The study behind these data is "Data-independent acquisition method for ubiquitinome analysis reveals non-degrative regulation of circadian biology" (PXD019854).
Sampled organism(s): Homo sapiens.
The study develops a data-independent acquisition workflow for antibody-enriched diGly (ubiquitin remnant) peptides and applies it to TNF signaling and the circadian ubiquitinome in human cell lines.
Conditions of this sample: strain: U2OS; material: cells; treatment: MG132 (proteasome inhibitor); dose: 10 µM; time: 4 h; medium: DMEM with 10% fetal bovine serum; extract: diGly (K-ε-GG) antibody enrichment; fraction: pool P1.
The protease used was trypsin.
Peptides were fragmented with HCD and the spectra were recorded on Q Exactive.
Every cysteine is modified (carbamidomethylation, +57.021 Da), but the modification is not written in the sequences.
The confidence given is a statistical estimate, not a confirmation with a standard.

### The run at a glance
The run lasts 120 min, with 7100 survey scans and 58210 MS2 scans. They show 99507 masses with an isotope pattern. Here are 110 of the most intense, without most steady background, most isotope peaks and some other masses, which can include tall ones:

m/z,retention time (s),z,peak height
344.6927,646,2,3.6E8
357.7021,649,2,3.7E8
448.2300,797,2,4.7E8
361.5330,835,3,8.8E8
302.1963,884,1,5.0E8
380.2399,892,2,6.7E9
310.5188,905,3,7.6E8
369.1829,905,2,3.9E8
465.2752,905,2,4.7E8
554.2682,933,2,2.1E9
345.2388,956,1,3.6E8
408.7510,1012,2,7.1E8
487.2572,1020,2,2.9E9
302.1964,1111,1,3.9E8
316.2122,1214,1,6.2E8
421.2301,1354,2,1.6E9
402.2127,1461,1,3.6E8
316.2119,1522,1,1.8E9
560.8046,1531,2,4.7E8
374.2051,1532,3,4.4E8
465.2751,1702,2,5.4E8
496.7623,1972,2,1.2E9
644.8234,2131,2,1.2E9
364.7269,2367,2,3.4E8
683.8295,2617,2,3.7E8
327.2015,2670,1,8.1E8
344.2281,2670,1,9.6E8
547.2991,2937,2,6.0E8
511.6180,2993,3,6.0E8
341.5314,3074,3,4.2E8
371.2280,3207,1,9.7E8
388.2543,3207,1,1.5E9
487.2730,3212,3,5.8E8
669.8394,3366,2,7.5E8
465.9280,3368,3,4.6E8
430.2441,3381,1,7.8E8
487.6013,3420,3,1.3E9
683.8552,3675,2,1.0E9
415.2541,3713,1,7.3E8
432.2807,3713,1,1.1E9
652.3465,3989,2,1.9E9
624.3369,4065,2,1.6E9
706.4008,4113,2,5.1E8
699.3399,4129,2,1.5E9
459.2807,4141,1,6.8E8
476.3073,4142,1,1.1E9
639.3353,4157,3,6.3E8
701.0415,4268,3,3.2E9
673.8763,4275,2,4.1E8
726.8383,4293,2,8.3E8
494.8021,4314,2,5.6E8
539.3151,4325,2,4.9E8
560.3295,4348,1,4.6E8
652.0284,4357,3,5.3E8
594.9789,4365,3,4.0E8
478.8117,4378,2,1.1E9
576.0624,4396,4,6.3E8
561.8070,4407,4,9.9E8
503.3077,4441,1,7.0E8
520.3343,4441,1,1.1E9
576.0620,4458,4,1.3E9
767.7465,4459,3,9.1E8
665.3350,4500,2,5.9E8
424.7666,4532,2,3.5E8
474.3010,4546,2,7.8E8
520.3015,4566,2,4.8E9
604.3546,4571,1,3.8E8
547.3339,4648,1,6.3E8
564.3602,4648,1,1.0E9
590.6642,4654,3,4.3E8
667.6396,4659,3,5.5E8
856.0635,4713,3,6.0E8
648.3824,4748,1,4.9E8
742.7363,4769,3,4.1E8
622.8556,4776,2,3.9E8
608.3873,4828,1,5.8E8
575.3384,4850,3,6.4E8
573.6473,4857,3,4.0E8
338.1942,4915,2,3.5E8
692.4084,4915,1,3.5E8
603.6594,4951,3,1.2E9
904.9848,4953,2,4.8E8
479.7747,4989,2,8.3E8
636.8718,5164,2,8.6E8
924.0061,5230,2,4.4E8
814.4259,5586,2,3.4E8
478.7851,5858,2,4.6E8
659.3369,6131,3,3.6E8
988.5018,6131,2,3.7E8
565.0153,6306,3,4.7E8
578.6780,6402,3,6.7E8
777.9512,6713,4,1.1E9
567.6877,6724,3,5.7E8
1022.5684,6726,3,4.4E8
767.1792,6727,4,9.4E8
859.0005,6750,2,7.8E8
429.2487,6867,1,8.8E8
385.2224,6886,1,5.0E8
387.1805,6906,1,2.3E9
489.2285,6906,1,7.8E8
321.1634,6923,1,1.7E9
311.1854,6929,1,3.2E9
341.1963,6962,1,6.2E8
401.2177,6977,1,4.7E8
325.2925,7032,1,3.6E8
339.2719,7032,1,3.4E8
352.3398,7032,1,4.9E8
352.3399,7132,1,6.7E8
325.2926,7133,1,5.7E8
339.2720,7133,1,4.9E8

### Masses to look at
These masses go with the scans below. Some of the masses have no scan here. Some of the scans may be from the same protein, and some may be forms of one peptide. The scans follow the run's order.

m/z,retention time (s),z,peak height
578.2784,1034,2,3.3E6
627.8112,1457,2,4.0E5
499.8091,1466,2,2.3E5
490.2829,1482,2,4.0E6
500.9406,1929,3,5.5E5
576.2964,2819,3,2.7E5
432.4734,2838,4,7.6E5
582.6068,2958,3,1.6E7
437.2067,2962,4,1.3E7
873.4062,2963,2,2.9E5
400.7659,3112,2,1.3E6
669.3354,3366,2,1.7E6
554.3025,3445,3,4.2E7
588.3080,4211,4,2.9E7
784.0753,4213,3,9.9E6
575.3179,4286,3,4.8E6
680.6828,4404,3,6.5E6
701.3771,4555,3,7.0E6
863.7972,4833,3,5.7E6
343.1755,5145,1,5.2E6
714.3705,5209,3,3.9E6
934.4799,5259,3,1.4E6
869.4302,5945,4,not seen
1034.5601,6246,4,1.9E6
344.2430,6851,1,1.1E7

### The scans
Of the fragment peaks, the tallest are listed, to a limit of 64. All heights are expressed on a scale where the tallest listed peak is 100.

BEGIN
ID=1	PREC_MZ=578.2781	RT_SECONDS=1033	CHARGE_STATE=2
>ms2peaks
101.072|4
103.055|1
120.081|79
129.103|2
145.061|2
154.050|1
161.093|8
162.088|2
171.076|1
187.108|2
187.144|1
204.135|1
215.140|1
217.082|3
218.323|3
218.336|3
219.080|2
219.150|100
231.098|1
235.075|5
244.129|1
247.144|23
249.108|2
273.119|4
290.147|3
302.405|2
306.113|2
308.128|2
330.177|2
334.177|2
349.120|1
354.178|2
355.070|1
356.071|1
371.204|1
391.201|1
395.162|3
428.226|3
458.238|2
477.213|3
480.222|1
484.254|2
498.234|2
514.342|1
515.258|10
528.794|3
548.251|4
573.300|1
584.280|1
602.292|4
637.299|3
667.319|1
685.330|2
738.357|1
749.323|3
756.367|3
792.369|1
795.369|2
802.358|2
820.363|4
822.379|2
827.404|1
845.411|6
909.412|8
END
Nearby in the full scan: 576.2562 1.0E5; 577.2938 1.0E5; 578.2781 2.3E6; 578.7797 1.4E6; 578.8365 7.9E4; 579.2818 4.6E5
Best hit: FVSGQK(gg)SM(ox)AA, probability 99%
Peak labels:
161.09 y2
308.13 y3
395.16 y4
637.30 y5
822.38 y7
909.41 y8
247.14 b2
334.18 b3
391.20 b4
498.23 b8^2
244.13 y3-CH4SO
573.30 y5-CH4SO
845.41 y8-CH4SO
219.15 a2
145.06 int SG
187.11 int VS
219.08 int M(ox)A
235.08 int SM(ox)
273.12 int SGQ
306.11 int SM(ox)A
330.18 int K(gg)S
371.20 int QK(gg)
428.23 int GQK(gg)
458.24 int QK(gg)S
477.21 int K(gg)SM(ox)
515.26 int SGQK(gg)
548.25 int K(gg)SM(ox)A
101.07 imm(Q)
120.08 imm(F)

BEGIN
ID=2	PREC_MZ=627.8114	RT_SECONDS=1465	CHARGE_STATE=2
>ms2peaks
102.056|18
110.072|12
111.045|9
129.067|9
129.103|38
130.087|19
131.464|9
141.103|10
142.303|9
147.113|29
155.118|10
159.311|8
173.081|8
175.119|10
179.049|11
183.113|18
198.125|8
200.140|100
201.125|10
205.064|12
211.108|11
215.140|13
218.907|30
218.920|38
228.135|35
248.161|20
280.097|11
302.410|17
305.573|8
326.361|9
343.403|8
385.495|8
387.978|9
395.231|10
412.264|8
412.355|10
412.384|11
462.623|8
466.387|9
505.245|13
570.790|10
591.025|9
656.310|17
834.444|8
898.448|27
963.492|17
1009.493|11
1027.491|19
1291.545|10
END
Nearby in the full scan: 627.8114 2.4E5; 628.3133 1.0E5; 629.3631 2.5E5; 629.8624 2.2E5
Best hit: NLEK(gg)NM(ox)FTK, probability 99%
Peak labels:
147.11 y1
248.16 y2
395.23 y3
656.31 y5
898.45 y6
1027.49 y7
570.79 y8^2
228.14 b2
129.10 y1-H2O
130.09 y1-NH3
834.44 y6-CH4SO
963.49 y7-CH4SO
505.25 y7-H2O^2
211.11 b2-NH3
200.14 a2
102.06 imm(E)

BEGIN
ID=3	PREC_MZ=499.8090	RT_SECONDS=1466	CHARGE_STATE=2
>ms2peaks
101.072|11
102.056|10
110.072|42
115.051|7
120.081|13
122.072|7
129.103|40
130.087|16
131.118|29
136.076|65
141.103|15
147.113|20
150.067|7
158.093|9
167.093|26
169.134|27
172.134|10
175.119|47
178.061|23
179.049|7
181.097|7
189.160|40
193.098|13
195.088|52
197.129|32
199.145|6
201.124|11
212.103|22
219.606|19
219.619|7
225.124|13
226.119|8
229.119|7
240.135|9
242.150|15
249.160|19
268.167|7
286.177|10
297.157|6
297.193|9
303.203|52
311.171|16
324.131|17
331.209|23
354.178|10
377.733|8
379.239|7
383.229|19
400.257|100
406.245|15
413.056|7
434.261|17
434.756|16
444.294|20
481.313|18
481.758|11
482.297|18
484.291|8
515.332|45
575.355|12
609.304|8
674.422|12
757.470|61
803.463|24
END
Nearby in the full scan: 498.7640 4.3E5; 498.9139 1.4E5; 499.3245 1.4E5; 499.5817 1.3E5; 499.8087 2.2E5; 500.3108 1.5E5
Best hit: LQK(gg)ALGVR, probability 99%
Peak labels:
175.12 y1
331.21 y3
444.29 y4
515.33 y5
757.47 y6
379.24 y6^2
242.15 b2
484.29 b3
158.09 y1-NH3
434.76 y7-NH3^2
225.12 b2-NH3
101.07 imm(Q)

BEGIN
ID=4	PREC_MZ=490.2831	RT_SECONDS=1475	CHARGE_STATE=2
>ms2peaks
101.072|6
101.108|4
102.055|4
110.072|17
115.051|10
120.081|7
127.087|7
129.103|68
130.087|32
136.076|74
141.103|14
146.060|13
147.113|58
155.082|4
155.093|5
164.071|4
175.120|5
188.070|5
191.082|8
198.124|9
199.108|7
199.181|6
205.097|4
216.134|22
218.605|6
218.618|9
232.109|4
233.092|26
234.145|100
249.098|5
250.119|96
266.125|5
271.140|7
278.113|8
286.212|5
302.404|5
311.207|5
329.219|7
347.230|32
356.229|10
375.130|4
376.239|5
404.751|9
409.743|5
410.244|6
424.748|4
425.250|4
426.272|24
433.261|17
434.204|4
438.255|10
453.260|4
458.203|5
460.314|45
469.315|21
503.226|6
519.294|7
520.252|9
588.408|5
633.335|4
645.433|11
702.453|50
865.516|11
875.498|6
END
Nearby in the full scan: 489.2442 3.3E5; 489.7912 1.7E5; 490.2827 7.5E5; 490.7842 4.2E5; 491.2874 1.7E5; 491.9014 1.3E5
Best hit: NYK(gg)LISK, probability 99%
Peak labels:
147.11 y1
234.15 y2
347.23 y3
460.31 y4
702.45 y5
865.52 y6
433.26 y6^2
278.11 b2
520.25 b3
633.34 b4
129.10 y1-H2O
130.09 y1-NH3
216.13 y2-H2O
329.22 y3-H2O
424.75 y6-NH3^2
503.23 b3-NH3
250.12 a2
356.23 int K(gg)L
469.32 int K(gg)LI
519.29 int YK(gg)L
101.11 imm(K)
136.08 imm(Y)

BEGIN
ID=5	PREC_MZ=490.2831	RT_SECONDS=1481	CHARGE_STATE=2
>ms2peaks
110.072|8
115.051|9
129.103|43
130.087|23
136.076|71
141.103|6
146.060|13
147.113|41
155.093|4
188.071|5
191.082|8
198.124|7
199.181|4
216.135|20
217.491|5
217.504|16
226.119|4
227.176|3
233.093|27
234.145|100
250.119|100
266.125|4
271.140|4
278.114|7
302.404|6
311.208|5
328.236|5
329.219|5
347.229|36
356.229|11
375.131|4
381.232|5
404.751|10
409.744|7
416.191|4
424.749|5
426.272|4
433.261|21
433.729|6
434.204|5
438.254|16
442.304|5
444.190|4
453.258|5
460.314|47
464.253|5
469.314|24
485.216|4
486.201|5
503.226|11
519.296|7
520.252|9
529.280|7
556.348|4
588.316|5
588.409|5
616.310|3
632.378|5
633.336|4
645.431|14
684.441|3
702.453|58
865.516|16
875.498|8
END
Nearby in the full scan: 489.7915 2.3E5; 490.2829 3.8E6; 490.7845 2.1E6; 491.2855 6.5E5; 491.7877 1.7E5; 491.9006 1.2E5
Same precursor as scan 4 and at about the same time. Shared peaks include that scan's b4, y1, y2, y3, y4, y5, y6 and y6^2.
Best hit: NYK(gg)LISK, probability 99%
Peak labels:
147.11 y1
234.15 y2
347.23 y3
460.31 y4
702.45 y5
865.52 y6
433.26 y6^2
278.11 b2
520.25 b3
633.34 b4
129.10 y1-H2O
130.09 y1-NH3
216.14 y2-H2O
329.22 y3-H2O
442.30 y4-H2O
684.44 y5-H2O
424.75 y6-NH3^2
503.23 b3-NH3
616.31 b4-NH3
250.12 a2
199.18 int LI-CO
227.18 int LI
328.24 int K(gg)L-CO
356.23 int K(gg)L
469.31 int K(gg)LI
519.30 int YK(gg)L
556.35 int K(gg)LIS
632.38 int YK(gg)LI
136.08 imm(Y)

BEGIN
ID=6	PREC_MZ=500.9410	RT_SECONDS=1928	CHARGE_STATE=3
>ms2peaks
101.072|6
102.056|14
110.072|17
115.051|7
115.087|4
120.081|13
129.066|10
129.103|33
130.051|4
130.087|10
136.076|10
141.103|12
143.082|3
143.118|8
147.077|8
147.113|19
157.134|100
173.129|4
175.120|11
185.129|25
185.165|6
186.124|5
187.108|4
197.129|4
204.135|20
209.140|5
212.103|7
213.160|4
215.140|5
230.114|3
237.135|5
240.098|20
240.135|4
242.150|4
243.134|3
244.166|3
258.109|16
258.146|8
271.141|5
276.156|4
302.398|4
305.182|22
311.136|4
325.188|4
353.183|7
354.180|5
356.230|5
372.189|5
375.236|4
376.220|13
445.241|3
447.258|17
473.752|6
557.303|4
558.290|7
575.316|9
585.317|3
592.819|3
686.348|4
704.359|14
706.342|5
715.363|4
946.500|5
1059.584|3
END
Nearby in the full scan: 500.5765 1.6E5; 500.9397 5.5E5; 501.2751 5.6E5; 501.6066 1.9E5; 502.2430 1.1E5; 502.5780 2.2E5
Best hit: AIEQLK(gg)EQAATGK, probability 99%
Peak labels:
147.11 y1
204.14 y2
305.18 y3
376.22 y4
447.26 y5
575.32 y6
704.36 y7
946.50 y8
473.75 y8^2
1059.58 y9
185.13 b2
129.10 y1-H2O
130.09 y1-NH3
186.12 y2-H2O
187.11 y2-NH3
557.30 y6-H2O
558.29 y6-NH3
686.35 y7-H2O
585.32 y10-H2O^2
157.13 a2
115.09 int AA-CO
143.08 int AA
212.10 int ATG-H2O
215.14 int IE-CO
230.11 int ATG
240.10 int EQ-H2O
242.15 int QL
243.13 int IE
258.11 int EQ
271.14 int QAA
354.18 int K(gg)E-H2O
356.23 int LK(gg)
372.19 int K(gg)E
101.07 imm(Q)
102.06 imm(E)

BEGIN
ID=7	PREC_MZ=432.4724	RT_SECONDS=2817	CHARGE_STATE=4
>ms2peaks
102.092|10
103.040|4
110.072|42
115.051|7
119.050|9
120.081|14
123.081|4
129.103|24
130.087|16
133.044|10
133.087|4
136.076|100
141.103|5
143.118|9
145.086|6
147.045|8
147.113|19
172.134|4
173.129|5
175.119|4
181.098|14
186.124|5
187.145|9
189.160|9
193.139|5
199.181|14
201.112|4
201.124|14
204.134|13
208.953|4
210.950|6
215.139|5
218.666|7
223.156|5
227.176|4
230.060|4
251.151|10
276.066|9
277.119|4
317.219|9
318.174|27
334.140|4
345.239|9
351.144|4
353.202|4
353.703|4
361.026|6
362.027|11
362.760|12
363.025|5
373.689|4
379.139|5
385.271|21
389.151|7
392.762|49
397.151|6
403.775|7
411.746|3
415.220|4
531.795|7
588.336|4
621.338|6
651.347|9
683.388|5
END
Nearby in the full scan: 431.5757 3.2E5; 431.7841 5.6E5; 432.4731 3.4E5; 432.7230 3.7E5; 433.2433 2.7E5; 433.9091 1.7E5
Best hit: YCDLLHK(gg)SAAHLGK, probability 90%
Peak labels:
147.11 y1
204.13 y2
317.22 y3
683.39 y7
531.80 y9^2
588.34 y10^2
129.10 y1-H2O
130.09 y1-NH3
186.12 y2-H2O
389.15 int CDL
110.07 imm(H)
133.04 imm(C(cam))
136.08 imm(Y)

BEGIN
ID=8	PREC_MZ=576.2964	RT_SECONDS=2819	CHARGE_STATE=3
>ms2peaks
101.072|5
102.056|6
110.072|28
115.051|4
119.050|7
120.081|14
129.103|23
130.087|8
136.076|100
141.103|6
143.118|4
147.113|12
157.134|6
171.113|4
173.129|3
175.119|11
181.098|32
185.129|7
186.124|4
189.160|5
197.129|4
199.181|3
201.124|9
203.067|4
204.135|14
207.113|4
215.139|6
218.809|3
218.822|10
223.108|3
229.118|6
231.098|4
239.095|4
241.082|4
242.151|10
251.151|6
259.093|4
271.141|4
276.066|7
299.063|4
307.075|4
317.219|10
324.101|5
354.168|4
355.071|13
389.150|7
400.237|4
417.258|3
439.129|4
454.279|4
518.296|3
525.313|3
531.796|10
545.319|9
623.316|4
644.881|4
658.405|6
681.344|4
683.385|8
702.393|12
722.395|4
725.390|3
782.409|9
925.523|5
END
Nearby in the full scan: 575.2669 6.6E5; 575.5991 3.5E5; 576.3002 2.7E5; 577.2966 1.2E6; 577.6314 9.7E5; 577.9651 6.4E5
Same neutral mass as scan 7, at another charge and at about the same time. Shared peaks include that scan's y1, y2, y3, y7 and y9^2.
Best hit: YCDLLHK(gg)SAAHLGK, probability 99%
Peak labels:
147.11 y1
204.14 y2
317.22 y3
454.28 y4
525.31 y5
683.39 y7
925.52 y8
531.80 y9^2
644.88 y11^2
702.39 y12^2
782.41 y13^2
324.10 b2
439.13 b3
129.10 y1-H2O
130.09 y1-NH3
186.12 y2-H2O
143.12 int LG-CO
171.11 int LG
201.12 int DL-CO
229.12 int DL
251.15 int LH
276.07 int CD
389.15 int CDL
110.07 imm(H)
136.08 imm(Y)

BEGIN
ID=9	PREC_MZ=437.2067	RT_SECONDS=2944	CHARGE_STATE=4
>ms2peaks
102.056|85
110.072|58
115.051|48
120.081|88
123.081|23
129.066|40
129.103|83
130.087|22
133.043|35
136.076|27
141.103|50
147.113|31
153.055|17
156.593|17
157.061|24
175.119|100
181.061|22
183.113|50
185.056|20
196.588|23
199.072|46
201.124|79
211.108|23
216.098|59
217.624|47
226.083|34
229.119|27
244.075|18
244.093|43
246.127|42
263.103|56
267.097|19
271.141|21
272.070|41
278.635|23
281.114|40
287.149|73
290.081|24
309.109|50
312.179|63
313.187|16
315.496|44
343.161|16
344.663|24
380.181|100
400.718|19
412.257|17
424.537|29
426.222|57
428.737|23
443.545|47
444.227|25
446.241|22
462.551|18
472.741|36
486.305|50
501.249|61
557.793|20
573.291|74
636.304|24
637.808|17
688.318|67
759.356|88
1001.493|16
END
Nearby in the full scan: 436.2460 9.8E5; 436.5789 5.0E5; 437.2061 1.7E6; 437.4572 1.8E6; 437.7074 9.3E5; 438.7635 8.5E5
Best hit: NEVECLK(gg)ADFNHR, probability 99%
Peak labels:
175.12 y1
312.18 y2
156.59 y2^2
426.22 y3
573.29 y4
287.15 y4^2
688.32 y5
344.66 y5^2
759.36 y6
380.18 y6^2
1001.49 y7
501.25 y7^2
557.79 y8^2
637.81 y9^2
244.09 b2
343.16 b3
278.64 y4-NH3^2
226.08 b2-H2O
216.10 a2
201.12 int EV-CO
211.11 int EV-H2O
229.12 int EV
263.10 int DF
272.07 int EC-H2O
290.08 int EC
102.06 imm(E)
110.07 imm(H)
120.08 imm(F)
133.04 imm(C(cam))

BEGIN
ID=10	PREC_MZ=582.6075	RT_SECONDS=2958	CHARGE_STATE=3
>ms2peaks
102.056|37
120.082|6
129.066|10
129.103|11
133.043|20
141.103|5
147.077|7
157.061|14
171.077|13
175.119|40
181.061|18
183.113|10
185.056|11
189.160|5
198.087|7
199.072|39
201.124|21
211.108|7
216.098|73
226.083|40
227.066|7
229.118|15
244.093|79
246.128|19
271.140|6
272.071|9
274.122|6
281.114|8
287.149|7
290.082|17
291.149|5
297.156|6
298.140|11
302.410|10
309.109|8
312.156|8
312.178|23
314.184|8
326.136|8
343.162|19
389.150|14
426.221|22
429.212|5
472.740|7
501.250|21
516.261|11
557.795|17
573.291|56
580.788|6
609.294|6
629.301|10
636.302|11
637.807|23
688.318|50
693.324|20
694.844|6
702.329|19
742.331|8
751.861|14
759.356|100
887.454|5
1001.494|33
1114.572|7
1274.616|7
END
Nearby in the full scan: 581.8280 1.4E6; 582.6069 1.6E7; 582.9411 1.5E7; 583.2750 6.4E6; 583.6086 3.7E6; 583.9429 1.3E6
Same neutral mass as scan 9, in a different charge state and at about the same time. The peaks in common include scan 9's y4, y4^2, y5, y6, y7, y7^2, y8^2 and y9^2.
Best hit: NEVECLK(gg)ADFNHR, probability 99%
Peak labels:
175.12 y1
312.18 y2
426.22 y3
573.29 y4
287.15 y4^2
688.32 y5
759.36 y6
1001.49 y7
501.25 y7^2
1114.57 y8
557.80 y8^2
1274.62 y9
637.81 y9^2
702.33 y10^2
751.86 y11^2
244.09 b2
343.16 b3
742.33 y6-NH3
693.32 y10-H2O^2
226.08 b2-H2O
227.07 b2-NH3
326.14 b3-NH3
216.10 a2
201.12 int EV-CO
211.11 int EV-H2O
229.12 int EV
246.13 int CL-CO
272.07 int EC-H2O
274.12 int CL
290.08 int EC
314.18 int K(gg)A
389.15 int VEC
429.21 int K(gg)AD
516.26 int CLK(gg)
102.06 imm(E)
120.08 imm(F)
133.04 imm(C(cam))

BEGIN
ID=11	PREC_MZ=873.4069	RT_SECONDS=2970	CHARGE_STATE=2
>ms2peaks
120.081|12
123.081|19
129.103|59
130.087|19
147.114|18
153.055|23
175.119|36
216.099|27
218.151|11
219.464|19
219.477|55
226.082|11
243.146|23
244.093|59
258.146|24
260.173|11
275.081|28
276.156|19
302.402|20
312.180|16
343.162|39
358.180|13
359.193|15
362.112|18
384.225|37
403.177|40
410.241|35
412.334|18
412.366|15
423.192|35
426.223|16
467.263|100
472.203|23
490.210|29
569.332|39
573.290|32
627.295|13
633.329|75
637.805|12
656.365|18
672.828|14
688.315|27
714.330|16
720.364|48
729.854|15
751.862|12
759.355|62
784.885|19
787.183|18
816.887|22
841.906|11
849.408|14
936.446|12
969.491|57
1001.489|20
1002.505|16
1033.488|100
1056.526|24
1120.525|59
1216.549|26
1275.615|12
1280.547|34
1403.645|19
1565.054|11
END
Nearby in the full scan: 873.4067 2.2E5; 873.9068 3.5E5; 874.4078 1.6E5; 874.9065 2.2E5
Same neutral mass as scan 10, at another charge and at about the same time. The peaks in common include that scan's y2, y3, y4, y5, y6, y7, y9^2 and y11^2.
Best hit: NEVECLK(gg)ADFNHR, probability 99%
Peak labels:
175.12 y1
312.18 y2
426.22 y3
573.29 y4
688.32 y5
759.36 y6
1001.49 y7
637.81 y9^2
1403.65 y10
751.86 y11^2
244.09 b2
343.16 b3
472.20 b4
226.08 b2-H2O
216.10 a2
120.08 imm(F)

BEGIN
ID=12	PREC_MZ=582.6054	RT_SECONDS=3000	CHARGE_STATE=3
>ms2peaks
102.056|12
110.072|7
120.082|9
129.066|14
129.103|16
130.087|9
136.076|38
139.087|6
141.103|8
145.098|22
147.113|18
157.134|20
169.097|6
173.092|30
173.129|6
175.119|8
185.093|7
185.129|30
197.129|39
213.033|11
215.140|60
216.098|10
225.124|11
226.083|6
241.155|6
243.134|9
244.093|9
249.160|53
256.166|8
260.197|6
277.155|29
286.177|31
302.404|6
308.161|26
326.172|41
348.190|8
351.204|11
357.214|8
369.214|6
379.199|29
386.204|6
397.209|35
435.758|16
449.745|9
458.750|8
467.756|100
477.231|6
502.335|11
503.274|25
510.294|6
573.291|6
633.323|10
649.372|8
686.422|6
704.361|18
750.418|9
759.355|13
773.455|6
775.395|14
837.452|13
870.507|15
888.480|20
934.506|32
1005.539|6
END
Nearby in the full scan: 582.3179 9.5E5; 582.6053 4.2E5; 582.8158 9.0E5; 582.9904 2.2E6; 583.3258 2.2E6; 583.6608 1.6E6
Same neutral mass as scan 9, at another charge. Recurring here: scan 9's b2, y1, y4 and y6.
Best hit: NEVECLK(gg)ADFNHR, probability 65%
Peak labels:
175.12 y1
573.29 y4
759.36 y6
244.09 b2
226.08 b2-H2O
216.10 a2
102.06 imm(E)
110.07 imm(H)
120.08 imm(F)

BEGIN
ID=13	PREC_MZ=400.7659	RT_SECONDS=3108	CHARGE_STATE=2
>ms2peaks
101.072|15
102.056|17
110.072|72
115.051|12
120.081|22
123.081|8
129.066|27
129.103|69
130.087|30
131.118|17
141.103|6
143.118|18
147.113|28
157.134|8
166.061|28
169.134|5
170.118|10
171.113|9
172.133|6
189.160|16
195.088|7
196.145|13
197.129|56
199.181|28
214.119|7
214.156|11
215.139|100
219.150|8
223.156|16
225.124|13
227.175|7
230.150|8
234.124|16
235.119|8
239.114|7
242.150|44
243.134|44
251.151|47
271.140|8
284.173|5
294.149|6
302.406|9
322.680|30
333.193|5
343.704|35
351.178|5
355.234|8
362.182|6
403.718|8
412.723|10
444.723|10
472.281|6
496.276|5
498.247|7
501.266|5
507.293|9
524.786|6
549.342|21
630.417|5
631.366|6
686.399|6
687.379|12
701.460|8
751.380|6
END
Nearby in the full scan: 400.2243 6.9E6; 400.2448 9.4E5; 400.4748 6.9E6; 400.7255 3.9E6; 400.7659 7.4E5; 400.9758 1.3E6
Best hit: VAGILTVK, probability 35%; AGLISLVK, probability 5%
More than one peptide fits the precursor and some of the fragments.
Peak labels (best match):
147.11 y1
630.42 y6
701.46 y7
171.11 b2
129.10 y1-H2O
130.09 y1-NH3
143.12 a2

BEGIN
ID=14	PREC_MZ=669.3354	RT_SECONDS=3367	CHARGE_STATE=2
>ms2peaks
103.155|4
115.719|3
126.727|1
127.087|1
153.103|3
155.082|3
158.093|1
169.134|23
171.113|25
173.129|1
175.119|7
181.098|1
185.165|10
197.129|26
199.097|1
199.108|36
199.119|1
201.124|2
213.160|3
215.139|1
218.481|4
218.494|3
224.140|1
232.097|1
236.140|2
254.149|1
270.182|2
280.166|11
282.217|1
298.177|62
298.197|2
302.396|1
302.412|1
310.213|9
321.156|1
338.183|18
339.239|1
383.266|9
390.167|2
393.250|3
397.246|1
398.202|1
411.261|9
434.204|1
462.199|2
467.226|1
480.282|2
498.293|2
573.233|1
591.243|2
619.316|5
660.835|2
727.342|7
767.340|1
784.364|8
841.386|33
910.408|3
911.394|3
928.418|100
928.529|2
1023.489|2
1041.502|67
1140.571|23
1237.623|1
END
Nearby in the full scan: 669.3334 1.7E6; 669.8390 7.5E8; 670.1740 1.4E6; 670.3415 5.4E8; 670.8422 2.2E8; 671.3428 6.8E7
Best hit: none found

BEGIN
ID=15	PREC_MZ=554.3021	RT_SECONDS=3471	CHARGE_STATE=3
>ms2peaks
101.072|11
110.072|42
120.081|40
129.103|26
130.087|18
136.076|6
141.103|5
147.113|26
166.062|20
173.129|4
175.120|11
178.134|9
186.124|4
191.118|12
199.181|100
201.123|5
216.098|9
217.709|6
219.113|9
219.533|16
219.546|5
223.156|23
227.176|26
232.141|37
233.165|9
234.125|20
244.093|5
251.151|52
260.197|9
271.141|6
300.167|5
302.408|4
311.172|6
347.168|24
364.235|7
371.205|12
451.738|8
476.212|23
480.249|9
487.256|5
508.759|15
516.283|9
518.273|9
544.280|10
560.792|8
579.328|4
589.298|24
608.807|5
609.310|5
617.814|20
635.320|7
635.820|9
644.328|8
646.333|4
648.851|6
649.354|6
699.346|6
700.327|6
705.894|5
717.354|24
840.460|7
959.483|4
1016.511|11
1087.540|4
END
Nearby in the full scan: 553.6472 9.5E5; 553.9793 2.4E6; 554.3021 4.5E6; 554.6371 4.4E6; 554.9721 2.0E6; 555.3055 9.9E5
Best hit: not identified

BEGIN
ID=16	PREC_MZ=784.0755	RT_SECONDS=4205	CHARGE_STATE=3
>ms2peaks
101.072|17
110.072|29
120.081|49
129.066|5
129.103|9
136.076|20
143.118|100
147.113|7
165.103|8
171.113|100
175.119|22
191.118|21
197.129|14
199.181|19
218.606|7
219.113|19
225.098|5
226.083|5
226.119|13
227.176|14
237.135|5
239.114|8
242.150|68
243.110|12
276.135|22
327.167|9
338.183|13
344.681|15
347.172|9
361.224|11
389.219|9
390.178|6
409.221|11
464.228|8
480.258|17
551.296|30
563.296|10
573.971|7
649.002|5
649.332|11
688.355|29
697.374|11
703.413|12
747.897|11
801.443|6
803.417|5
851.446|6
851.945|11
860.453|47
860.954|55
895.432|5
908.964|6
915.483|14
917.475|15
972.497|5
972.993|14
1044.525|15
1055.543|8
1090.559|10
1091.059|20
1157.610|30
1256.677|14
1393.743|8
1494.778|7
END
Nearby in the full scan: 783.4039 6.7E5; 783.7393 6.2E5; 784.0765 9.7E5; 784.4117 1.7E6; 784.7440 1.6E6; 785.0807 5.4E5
Best hit: AVAFQNPQTHVIENLHAAAYR, probability 99%
Peak labels:
175.12 y1
338.18 y2
409.22 y3
480.26 y4
551.30 y5
688.36 y6
344.68 y6^2
801.44 y7
915.48 y8
1044.53 y9
1157.61 y10
1256.68 y11
1393.74 y12
697.37 y12^2
1494.78 y13
747.90 y13^2
860.45 y15^2
917.48 y16^2
1090.56 y19^2
171.11 b2
242.15 b3
389.22 b4
803.42 y14-NH3^2
851.45 y15-H2O^2
851.95 y15-NH3^2
908.96 y16-NH3^2
972.50 y17-H2O^2
972.99 y17-NH3^2
143.12 a2
361.22 a4
191.12 int AF-CO
219.11 int AF
226.12 int PQ
237.14 int HV
239.11 int TH
243.11 int QN
276.14 int FQ
327.17 int PQT
347.17 int AFQ
390.18 int FQN
464.23 int PQTH
563.30 int PQTHV
101.07 imm(Q)
110.07 imm(H)
120.08 imm(F)
136.08 imm(Y)
860.95 y15^2+i
1091.06 y19^2+i

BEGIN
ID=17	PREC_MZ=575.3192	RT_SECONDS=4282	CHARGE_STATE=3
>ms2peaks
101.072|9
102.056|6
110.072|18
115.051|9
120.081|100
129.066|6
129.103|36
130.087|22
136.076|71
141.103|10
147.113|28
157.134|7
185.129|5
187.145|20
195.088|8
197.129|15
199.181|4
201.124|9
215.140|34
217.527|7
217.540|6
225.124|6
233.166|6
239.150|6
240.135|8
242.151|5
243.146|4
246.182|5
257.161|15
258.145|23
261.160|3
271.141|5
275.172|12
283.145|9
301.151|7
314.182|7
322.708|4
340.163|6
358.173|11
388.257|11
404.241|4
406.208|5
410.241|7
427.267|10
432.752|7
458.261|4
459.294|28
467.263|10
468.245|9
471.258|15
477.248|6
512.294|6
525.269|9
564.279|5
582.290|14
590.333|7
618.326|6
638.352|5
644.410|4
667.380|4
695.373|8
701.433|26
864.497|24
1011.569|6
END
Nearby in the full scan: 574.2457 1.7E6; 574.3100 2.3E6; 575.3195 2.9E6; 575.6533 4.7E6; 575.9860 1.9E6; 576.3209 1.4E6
Best hit: EIK(gg)DIFYK(gg)AIQK, probability 90%
Peak labels:
147.11 y1
275.17 y2
388.26 y3
459.29 y4
701.43 y5
864.50 y6
432.75 y6^2
1011.57 y7
129.10 y1-H2O
130.09 y1-NH3
257.16 y2-H2O
258.15 y2-NH3
225.12 b2-H2O
467.26 b3-H2O
468.25 b3-NH3
582.29 b4-H2O
695.37 b5-H2O
102.06 a1
215.14 a2
157.13 int AI-CO
185.13 int AI
233.17 int IF-CO
242.15 int IQ
261.16 int IF
314.18 int K(gg)A
358.17 int K(gg)D
406.21 int YK(gg)
427.27 int K(gg)AI
471.26 int IK(gg)D
477.25 int YK(gg)A
590.33 int YK(gg)AI
618.33 int K(gg)DIF
101.07 imm(Q)
120.08 imm(F)
136.08 imm(Y)

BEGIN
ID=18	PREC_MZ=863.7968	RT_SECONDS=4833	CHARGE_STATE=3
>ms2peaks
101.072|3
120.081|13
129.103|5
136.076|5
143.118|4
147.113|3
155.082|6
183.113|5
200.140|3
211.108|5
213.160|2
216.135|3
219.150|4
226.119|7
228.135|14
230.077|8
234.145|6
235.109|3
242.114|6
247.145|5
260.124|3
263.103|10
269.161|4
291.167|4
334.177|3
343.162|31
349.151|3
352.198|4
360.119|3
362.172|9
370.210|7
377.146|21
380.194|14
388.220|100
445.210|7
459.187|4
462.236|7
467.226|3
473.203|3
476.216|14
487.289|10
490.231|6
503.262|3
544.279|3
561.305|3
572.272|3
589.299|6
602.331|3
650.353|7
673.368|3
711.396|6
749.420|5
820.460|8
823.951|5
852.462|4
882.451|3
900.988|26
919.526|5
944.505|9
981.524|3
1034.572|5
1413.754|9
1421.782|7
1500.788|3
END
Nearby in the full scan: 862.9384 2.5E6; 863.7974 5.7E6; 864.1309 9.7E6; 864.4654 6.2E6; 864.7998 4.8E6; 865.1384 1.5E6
Best hit: INDFVLSPGPQPYK(gg)VAVYVPGSK, probability 99%
Peak labels:
147.11 y1
234.15 y2
291.17 y3
388.22 y4
487.29 y5
650.35 y6
749.42 y7
820.46 y8
919.53 y9
1421.78 y12
711.40 y12^2
823.95 y14^2
852.46 y15^2
900.99 y16^2
944.51 y17^2
228.14 b2
343.16 b3
490.23 b4
589.30 b5
129.10 y1-H2O
216.14 y2-H2O
370.21 y4-H2O
211.11 b2-NH3
473.20 b4-NH3
572.27 b5-NH3
200.14 a2
462.24 a4
561.31 a5
155.08 int PG
213.16 int VL
219.15 int FV-CO
226.12 int PQ
230.08 int ND
235.11 int DF-CO
242.11 int SPG
247.15 int FV
263.10 int DF
334.18 int AVY
362.17 int DFV
377.15 int NDF
380.19 int PGPQ
476.22 int NDFV
503.26 int PYK(gg)
602.33 int PYK(gg)V
673.37 int PYK(gg)VA
101.07 imm(Q)
120.08 imm(F)
136.08 imm(Y)

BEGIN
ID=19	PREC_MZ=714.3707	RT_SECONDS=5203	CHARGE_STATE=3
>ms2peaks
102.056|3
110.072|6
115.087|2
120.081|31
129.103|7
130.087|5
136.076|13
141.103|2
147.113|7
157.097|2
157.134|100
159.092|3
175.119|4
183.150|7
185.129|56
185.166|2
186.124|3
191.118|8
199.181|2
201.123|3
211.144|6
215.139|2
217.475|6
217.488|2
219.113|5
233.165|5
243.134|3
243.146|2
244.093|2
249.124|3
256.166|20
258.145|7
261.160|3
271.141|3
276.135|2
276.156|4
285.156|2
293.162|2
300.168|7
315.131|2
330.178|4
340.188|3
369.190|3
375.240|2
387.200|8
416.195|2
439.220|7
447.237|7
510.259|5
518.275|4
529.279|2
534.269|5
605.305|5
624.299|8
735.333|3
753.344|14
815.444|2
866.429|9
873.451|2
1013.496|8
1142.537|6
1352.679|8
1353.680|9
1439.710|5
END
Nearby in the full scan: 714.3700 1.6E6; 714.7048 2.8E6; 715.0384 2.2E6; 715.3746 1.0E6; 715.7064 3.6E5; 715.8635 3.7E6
Best hit: AIAFGK(gg)SPIEFLENAYEK, probability 99%
Peak labels:
147.11 y1
276.16 y2
439.22 y3
510.26 y4
624.30 y5
753.34 y6
866.43 y7
1013.50 y8
1142.54 y9
1352.68 y11
1439.71 y12
185.13 b2
256.17 b3
129.10 y1-H2O
130.09 y1-NH3
258.15 y2-H2O
735.33 y6-H2O
157.13 a2
183.15 int PI-CO
191.12 int AF-CO
211.14 int PI
215.14 int IE-CO
219.11 int AF
233.17 int FL-CO
243.13 int IE
244.09 int EN
261.16 int FL
276.14 int AFG
300.17 int GK(gg)
315.13 int ENA
330.18 int K(gg)S
340.19 int PIE
369.19 int GK(gg)S-H2O
387.20 int GK(gg)S
447.24 int FGK(gg)
518.28 int AFGK(gg)
534.27 int FGK(gg)S
102.06 imm(E)
120.08 imm(F)
136.08 imm(Y)
1353.68 y11+i

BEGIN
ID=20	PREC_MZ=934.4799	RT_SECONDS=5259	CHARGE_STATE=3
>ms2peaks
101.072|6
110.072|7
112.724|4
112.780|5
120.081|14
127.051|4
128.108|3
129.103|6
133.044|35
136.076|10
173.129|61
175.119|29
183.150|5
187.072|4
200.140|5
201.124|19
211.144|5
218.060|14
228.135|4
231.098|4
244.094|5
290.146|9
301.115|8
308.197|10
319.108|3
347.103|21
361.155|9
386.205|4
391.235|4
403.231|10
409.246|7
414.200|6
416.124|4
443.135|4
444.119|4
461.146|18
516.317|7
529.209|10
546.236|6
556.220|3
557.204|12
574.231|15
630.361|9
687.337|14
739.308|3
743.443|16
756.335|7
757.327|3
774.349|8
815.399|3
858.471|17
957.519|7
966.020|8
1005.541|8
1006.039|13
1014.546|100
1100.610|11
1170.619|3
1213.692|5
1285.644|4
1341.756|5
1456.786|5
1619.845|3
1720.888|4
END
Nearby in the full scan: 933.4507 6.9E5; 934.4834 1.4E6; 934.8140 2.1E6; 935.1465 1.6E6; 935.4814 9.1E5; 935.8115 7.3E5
Best hit: TVCGENLPPLTYDQLK(gg)DLNLLDR, probability 99%
Peak labels:
175.12 y1
290.15 y2
403.23 y3
516.32 y4
630.36 y5
743.44 y6
858.47 y7
1100.61 y8
1213.69 y9
1341.76 y10
1456.79 y11
1619.85 y12
1720.89 y13
966.02 y15^2
1014.55 y16^2
201.12 b2
361.16 b3
774.35 b7
386.21 y3-NH3
1005.54 y16-H2O^2
1006.04 y16-NH3^2
529.21 b5-H2O
756.34 b7-H2O
757.33 b7-NH3
173.13 a2
183.15 int LP-CO
187.07 int GE
200.14 int NL-CO
211.14 int LP
218.06 int CG
228.14 int NL
244.09 int EN
301.12 int GEN
308.20 int LPP
347.10 int CGE
409.25 int PPLT
414.20 int GENL
461.15 int CGEN
687.34 int PPLTYD
101.07 imm(Q)
133.04 imm(C(cam))
136.08 imm(Y)

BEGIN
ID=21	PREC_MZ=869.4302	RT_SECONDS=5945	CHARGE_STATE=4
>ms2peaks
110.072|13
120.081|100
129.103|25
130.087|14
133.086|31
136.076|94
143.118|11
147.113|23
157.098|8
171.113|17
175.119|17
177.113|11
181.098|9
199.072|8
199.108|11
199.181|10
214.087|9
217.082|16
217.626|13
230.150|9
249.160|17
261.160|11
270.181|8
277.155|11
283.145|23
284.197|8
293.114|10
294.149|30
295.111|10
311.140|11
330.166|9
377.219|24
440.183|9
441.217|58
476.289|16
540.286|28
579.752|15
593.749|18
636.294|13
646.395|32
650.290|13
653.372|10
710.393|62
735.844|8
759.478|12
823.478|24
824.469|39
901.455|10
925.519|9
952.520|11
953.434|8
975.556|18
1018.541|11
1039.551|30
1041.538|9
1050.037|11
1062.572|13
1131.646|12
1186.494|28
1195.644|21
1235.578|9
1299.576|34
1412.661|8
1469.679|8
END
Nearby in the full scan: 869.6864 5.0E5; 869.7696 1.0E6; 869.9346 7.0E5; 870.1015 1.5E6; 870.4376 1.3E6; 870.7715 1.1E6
Best hit: LYEFDLIDGYFPTVNYTTM(ox)IHTPENPVIR, probability 90%
Peak labels:
175.12 y1
824.47 y7
925.52 y8
1062.57 y9
901.46 y15^2
1050.04 y18^2
277.16 b2
710.39 y6-NH3
650.29 b5-H2O
249.16 a2
110.07 imm(H)
120.08 imm(F)
136.08 imm(Y)
Likely also present: FYELYHM(ox)DALIGVSELGLVFM(ox)K, charge 3, m/z 869.77; its peaks: y1 147.11, y2 294.15, b2 311.14, b3 440.18, y3 441.22, y4 540.29, y5 653.37, y7 823.48, y8 952.52, y9 1039.55, b9 1186.49, y11 1195.64, b10 1299.58, b11 1412.66, b12 1469.68

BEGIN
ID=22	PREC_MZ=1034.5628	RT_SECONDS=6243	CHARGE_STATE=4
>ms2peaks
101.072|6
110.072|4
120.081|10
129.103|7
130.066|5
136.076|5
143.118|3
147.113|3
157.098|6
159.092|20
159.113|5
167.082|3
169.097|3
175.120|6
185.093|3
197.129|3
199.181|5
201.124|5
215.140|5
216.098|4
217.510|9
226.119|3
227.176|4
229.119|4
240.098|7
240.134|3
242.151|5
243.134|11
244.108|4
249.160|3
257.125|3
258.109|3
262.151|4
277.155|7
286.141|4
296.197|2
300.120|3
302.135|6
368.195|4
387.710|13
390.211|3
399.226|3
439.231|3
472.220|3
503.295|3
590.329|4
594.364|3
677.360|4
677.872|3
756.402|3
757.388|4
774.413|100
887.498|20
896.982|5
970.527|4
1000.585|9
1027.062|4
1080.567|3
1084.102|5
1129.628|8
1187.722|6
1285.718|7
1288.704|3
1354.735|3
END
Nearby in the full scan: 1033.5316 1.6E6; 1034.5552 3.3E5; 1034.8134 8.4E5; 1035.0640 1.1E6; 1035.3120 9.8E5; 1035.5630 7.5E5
Best hit: LELK(gg)AK(gg)GSALDPAAQAFLLEQQLWGVELLPSSLQSR, probability 35%
Peak labels:
175.12 y1
262.15 y2
390.21 y3
503.30 y4
590.33 y5
677.36 y6
774.41 y7
387.71 y7^2
887.50 y8
1000.59 y9
1129.63 y10
1285.72 y12
243.13 b2
1354.74 b11
677.87 b11^2
896.98 b16^2
970.53 b17^2
1027.06 b18^2
756.40 y7-H2O
757.39 y7-NH3
215.14 a2
129.10 int GV-CO
157.10 int GV
167.08 int PS-H2O
169.10 int PA
185.09 int PS
199.18 int LL-CO
201.12 int SL
216.10 int QS
227.18 int LL
229.12 int LD
240.10 int EQ-H2O
240.13 int PAA
242.15 int QL
244.11 int WG
257.13 int QQ
258.11 int EQ
286.14 int GVE
368.20 int PAAQ
399.23 int GVEL
439.23 int PAAQA
472.22 int WGVE
101.07 imm(Q)
120.08 imm(F)
159.09 imm(W)

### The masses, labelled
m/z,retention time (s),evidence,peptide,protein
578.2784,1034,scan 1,FVSGQK(gg)SM(ox)AA,UQCRC2
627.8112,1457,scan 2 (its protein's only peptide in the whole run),NLEK(gg)NM(ox)FTK,SNAPC1 (rests on one peptide)
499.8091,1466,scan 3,LQK(gg)ALGVR,ACO2
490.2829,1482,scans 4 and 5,NYK(gg)LISK,EIF2A
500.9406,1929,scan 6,AIEQLK(gg)EQAATGK,EIF2A
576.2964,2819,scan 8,YCDLLHK(gg)SAAHLGK,TMEM39A
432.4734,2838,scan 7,YCDLLHK(gg)SAAHLGK,TMEM39A
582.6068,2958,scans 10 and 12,NEVECLK(gg)ADFNHR,TMEM39A
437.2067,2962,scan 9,NEVECLK(gg)ADFNHR,TMEM39A
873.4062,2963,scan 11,NEVECLK(gg)ADFNHR,TMEM39A
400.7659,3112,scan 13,VAGILTVK (only a guess),"ACO2, if the peptide is right"
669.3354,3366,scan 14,unlabelled,-
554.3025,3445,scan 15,unlabelled,-
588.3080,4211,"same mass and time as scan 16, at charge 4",AVAFQNPQTHVIENLHAAAYR,UQCRC2
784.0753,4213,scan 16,AVAFQNPQTHVIENLHAAAYR,UQCRC2
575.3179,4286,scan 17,EIK(gg)DIFYK(gg)AIQK,CYP51A1
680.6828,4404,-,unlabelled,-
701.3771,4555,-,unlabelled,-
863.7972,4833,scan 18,INDFVLSPGPQPYK(gg)VAVYVPGSK,EIF2A
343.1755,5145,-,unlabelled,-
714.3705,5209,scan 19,AIAFGK(gg)SPIEFLENAYEK,CYP51A1
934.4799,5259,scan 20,TVCGENLPPLTYDQLK(gg)DLNLLDR,CYP51A1
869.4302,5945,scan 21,LYEFDLIDGYFPTVNYTTM(ox)IHTPENPVIR,CYP51A1
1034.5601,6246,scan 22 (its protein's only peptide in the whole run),LELK(gg)AK(gg)GSALDPAAQAFLLEQQLWGVELLPSSLQSR (only a guess),"PPP1R15B, if the peptide is right (rests on one peptide)"
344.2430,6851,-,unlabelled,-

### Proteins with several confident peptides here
- Scans 1 and 16: 2 peptides of Cytochrome b-c1 complex subunit 2, mitochondrial (UQCRC2, P22695). These scans cover residues 163-183 and 431-440 of its 453 residues.
- Scans 4, 5, 6 and 18: 3 peptides of Eukaryotic translation initiation factor 2A (EIF2A, Q9BY44). These scans cover residues 170-192, 348-354 and 546-558 of its 585 residues.
- Scans 7, 8, 9, 10 and 11: 2 peptides of Transmembrane protein 39A (TMEM39A, Q9NV64). These scans cover residues 272-284 and 342-355 of its 488 residues. Scan 12 may belong here too.
- Scans 17, 19, 20 and 21: 4 peptides of Lanosterol 14-alpha demethylase (CYP51A1, Q16850). These scans cover residues 80-97, 265-276, 349-371 and 475-503 of its 509 residues.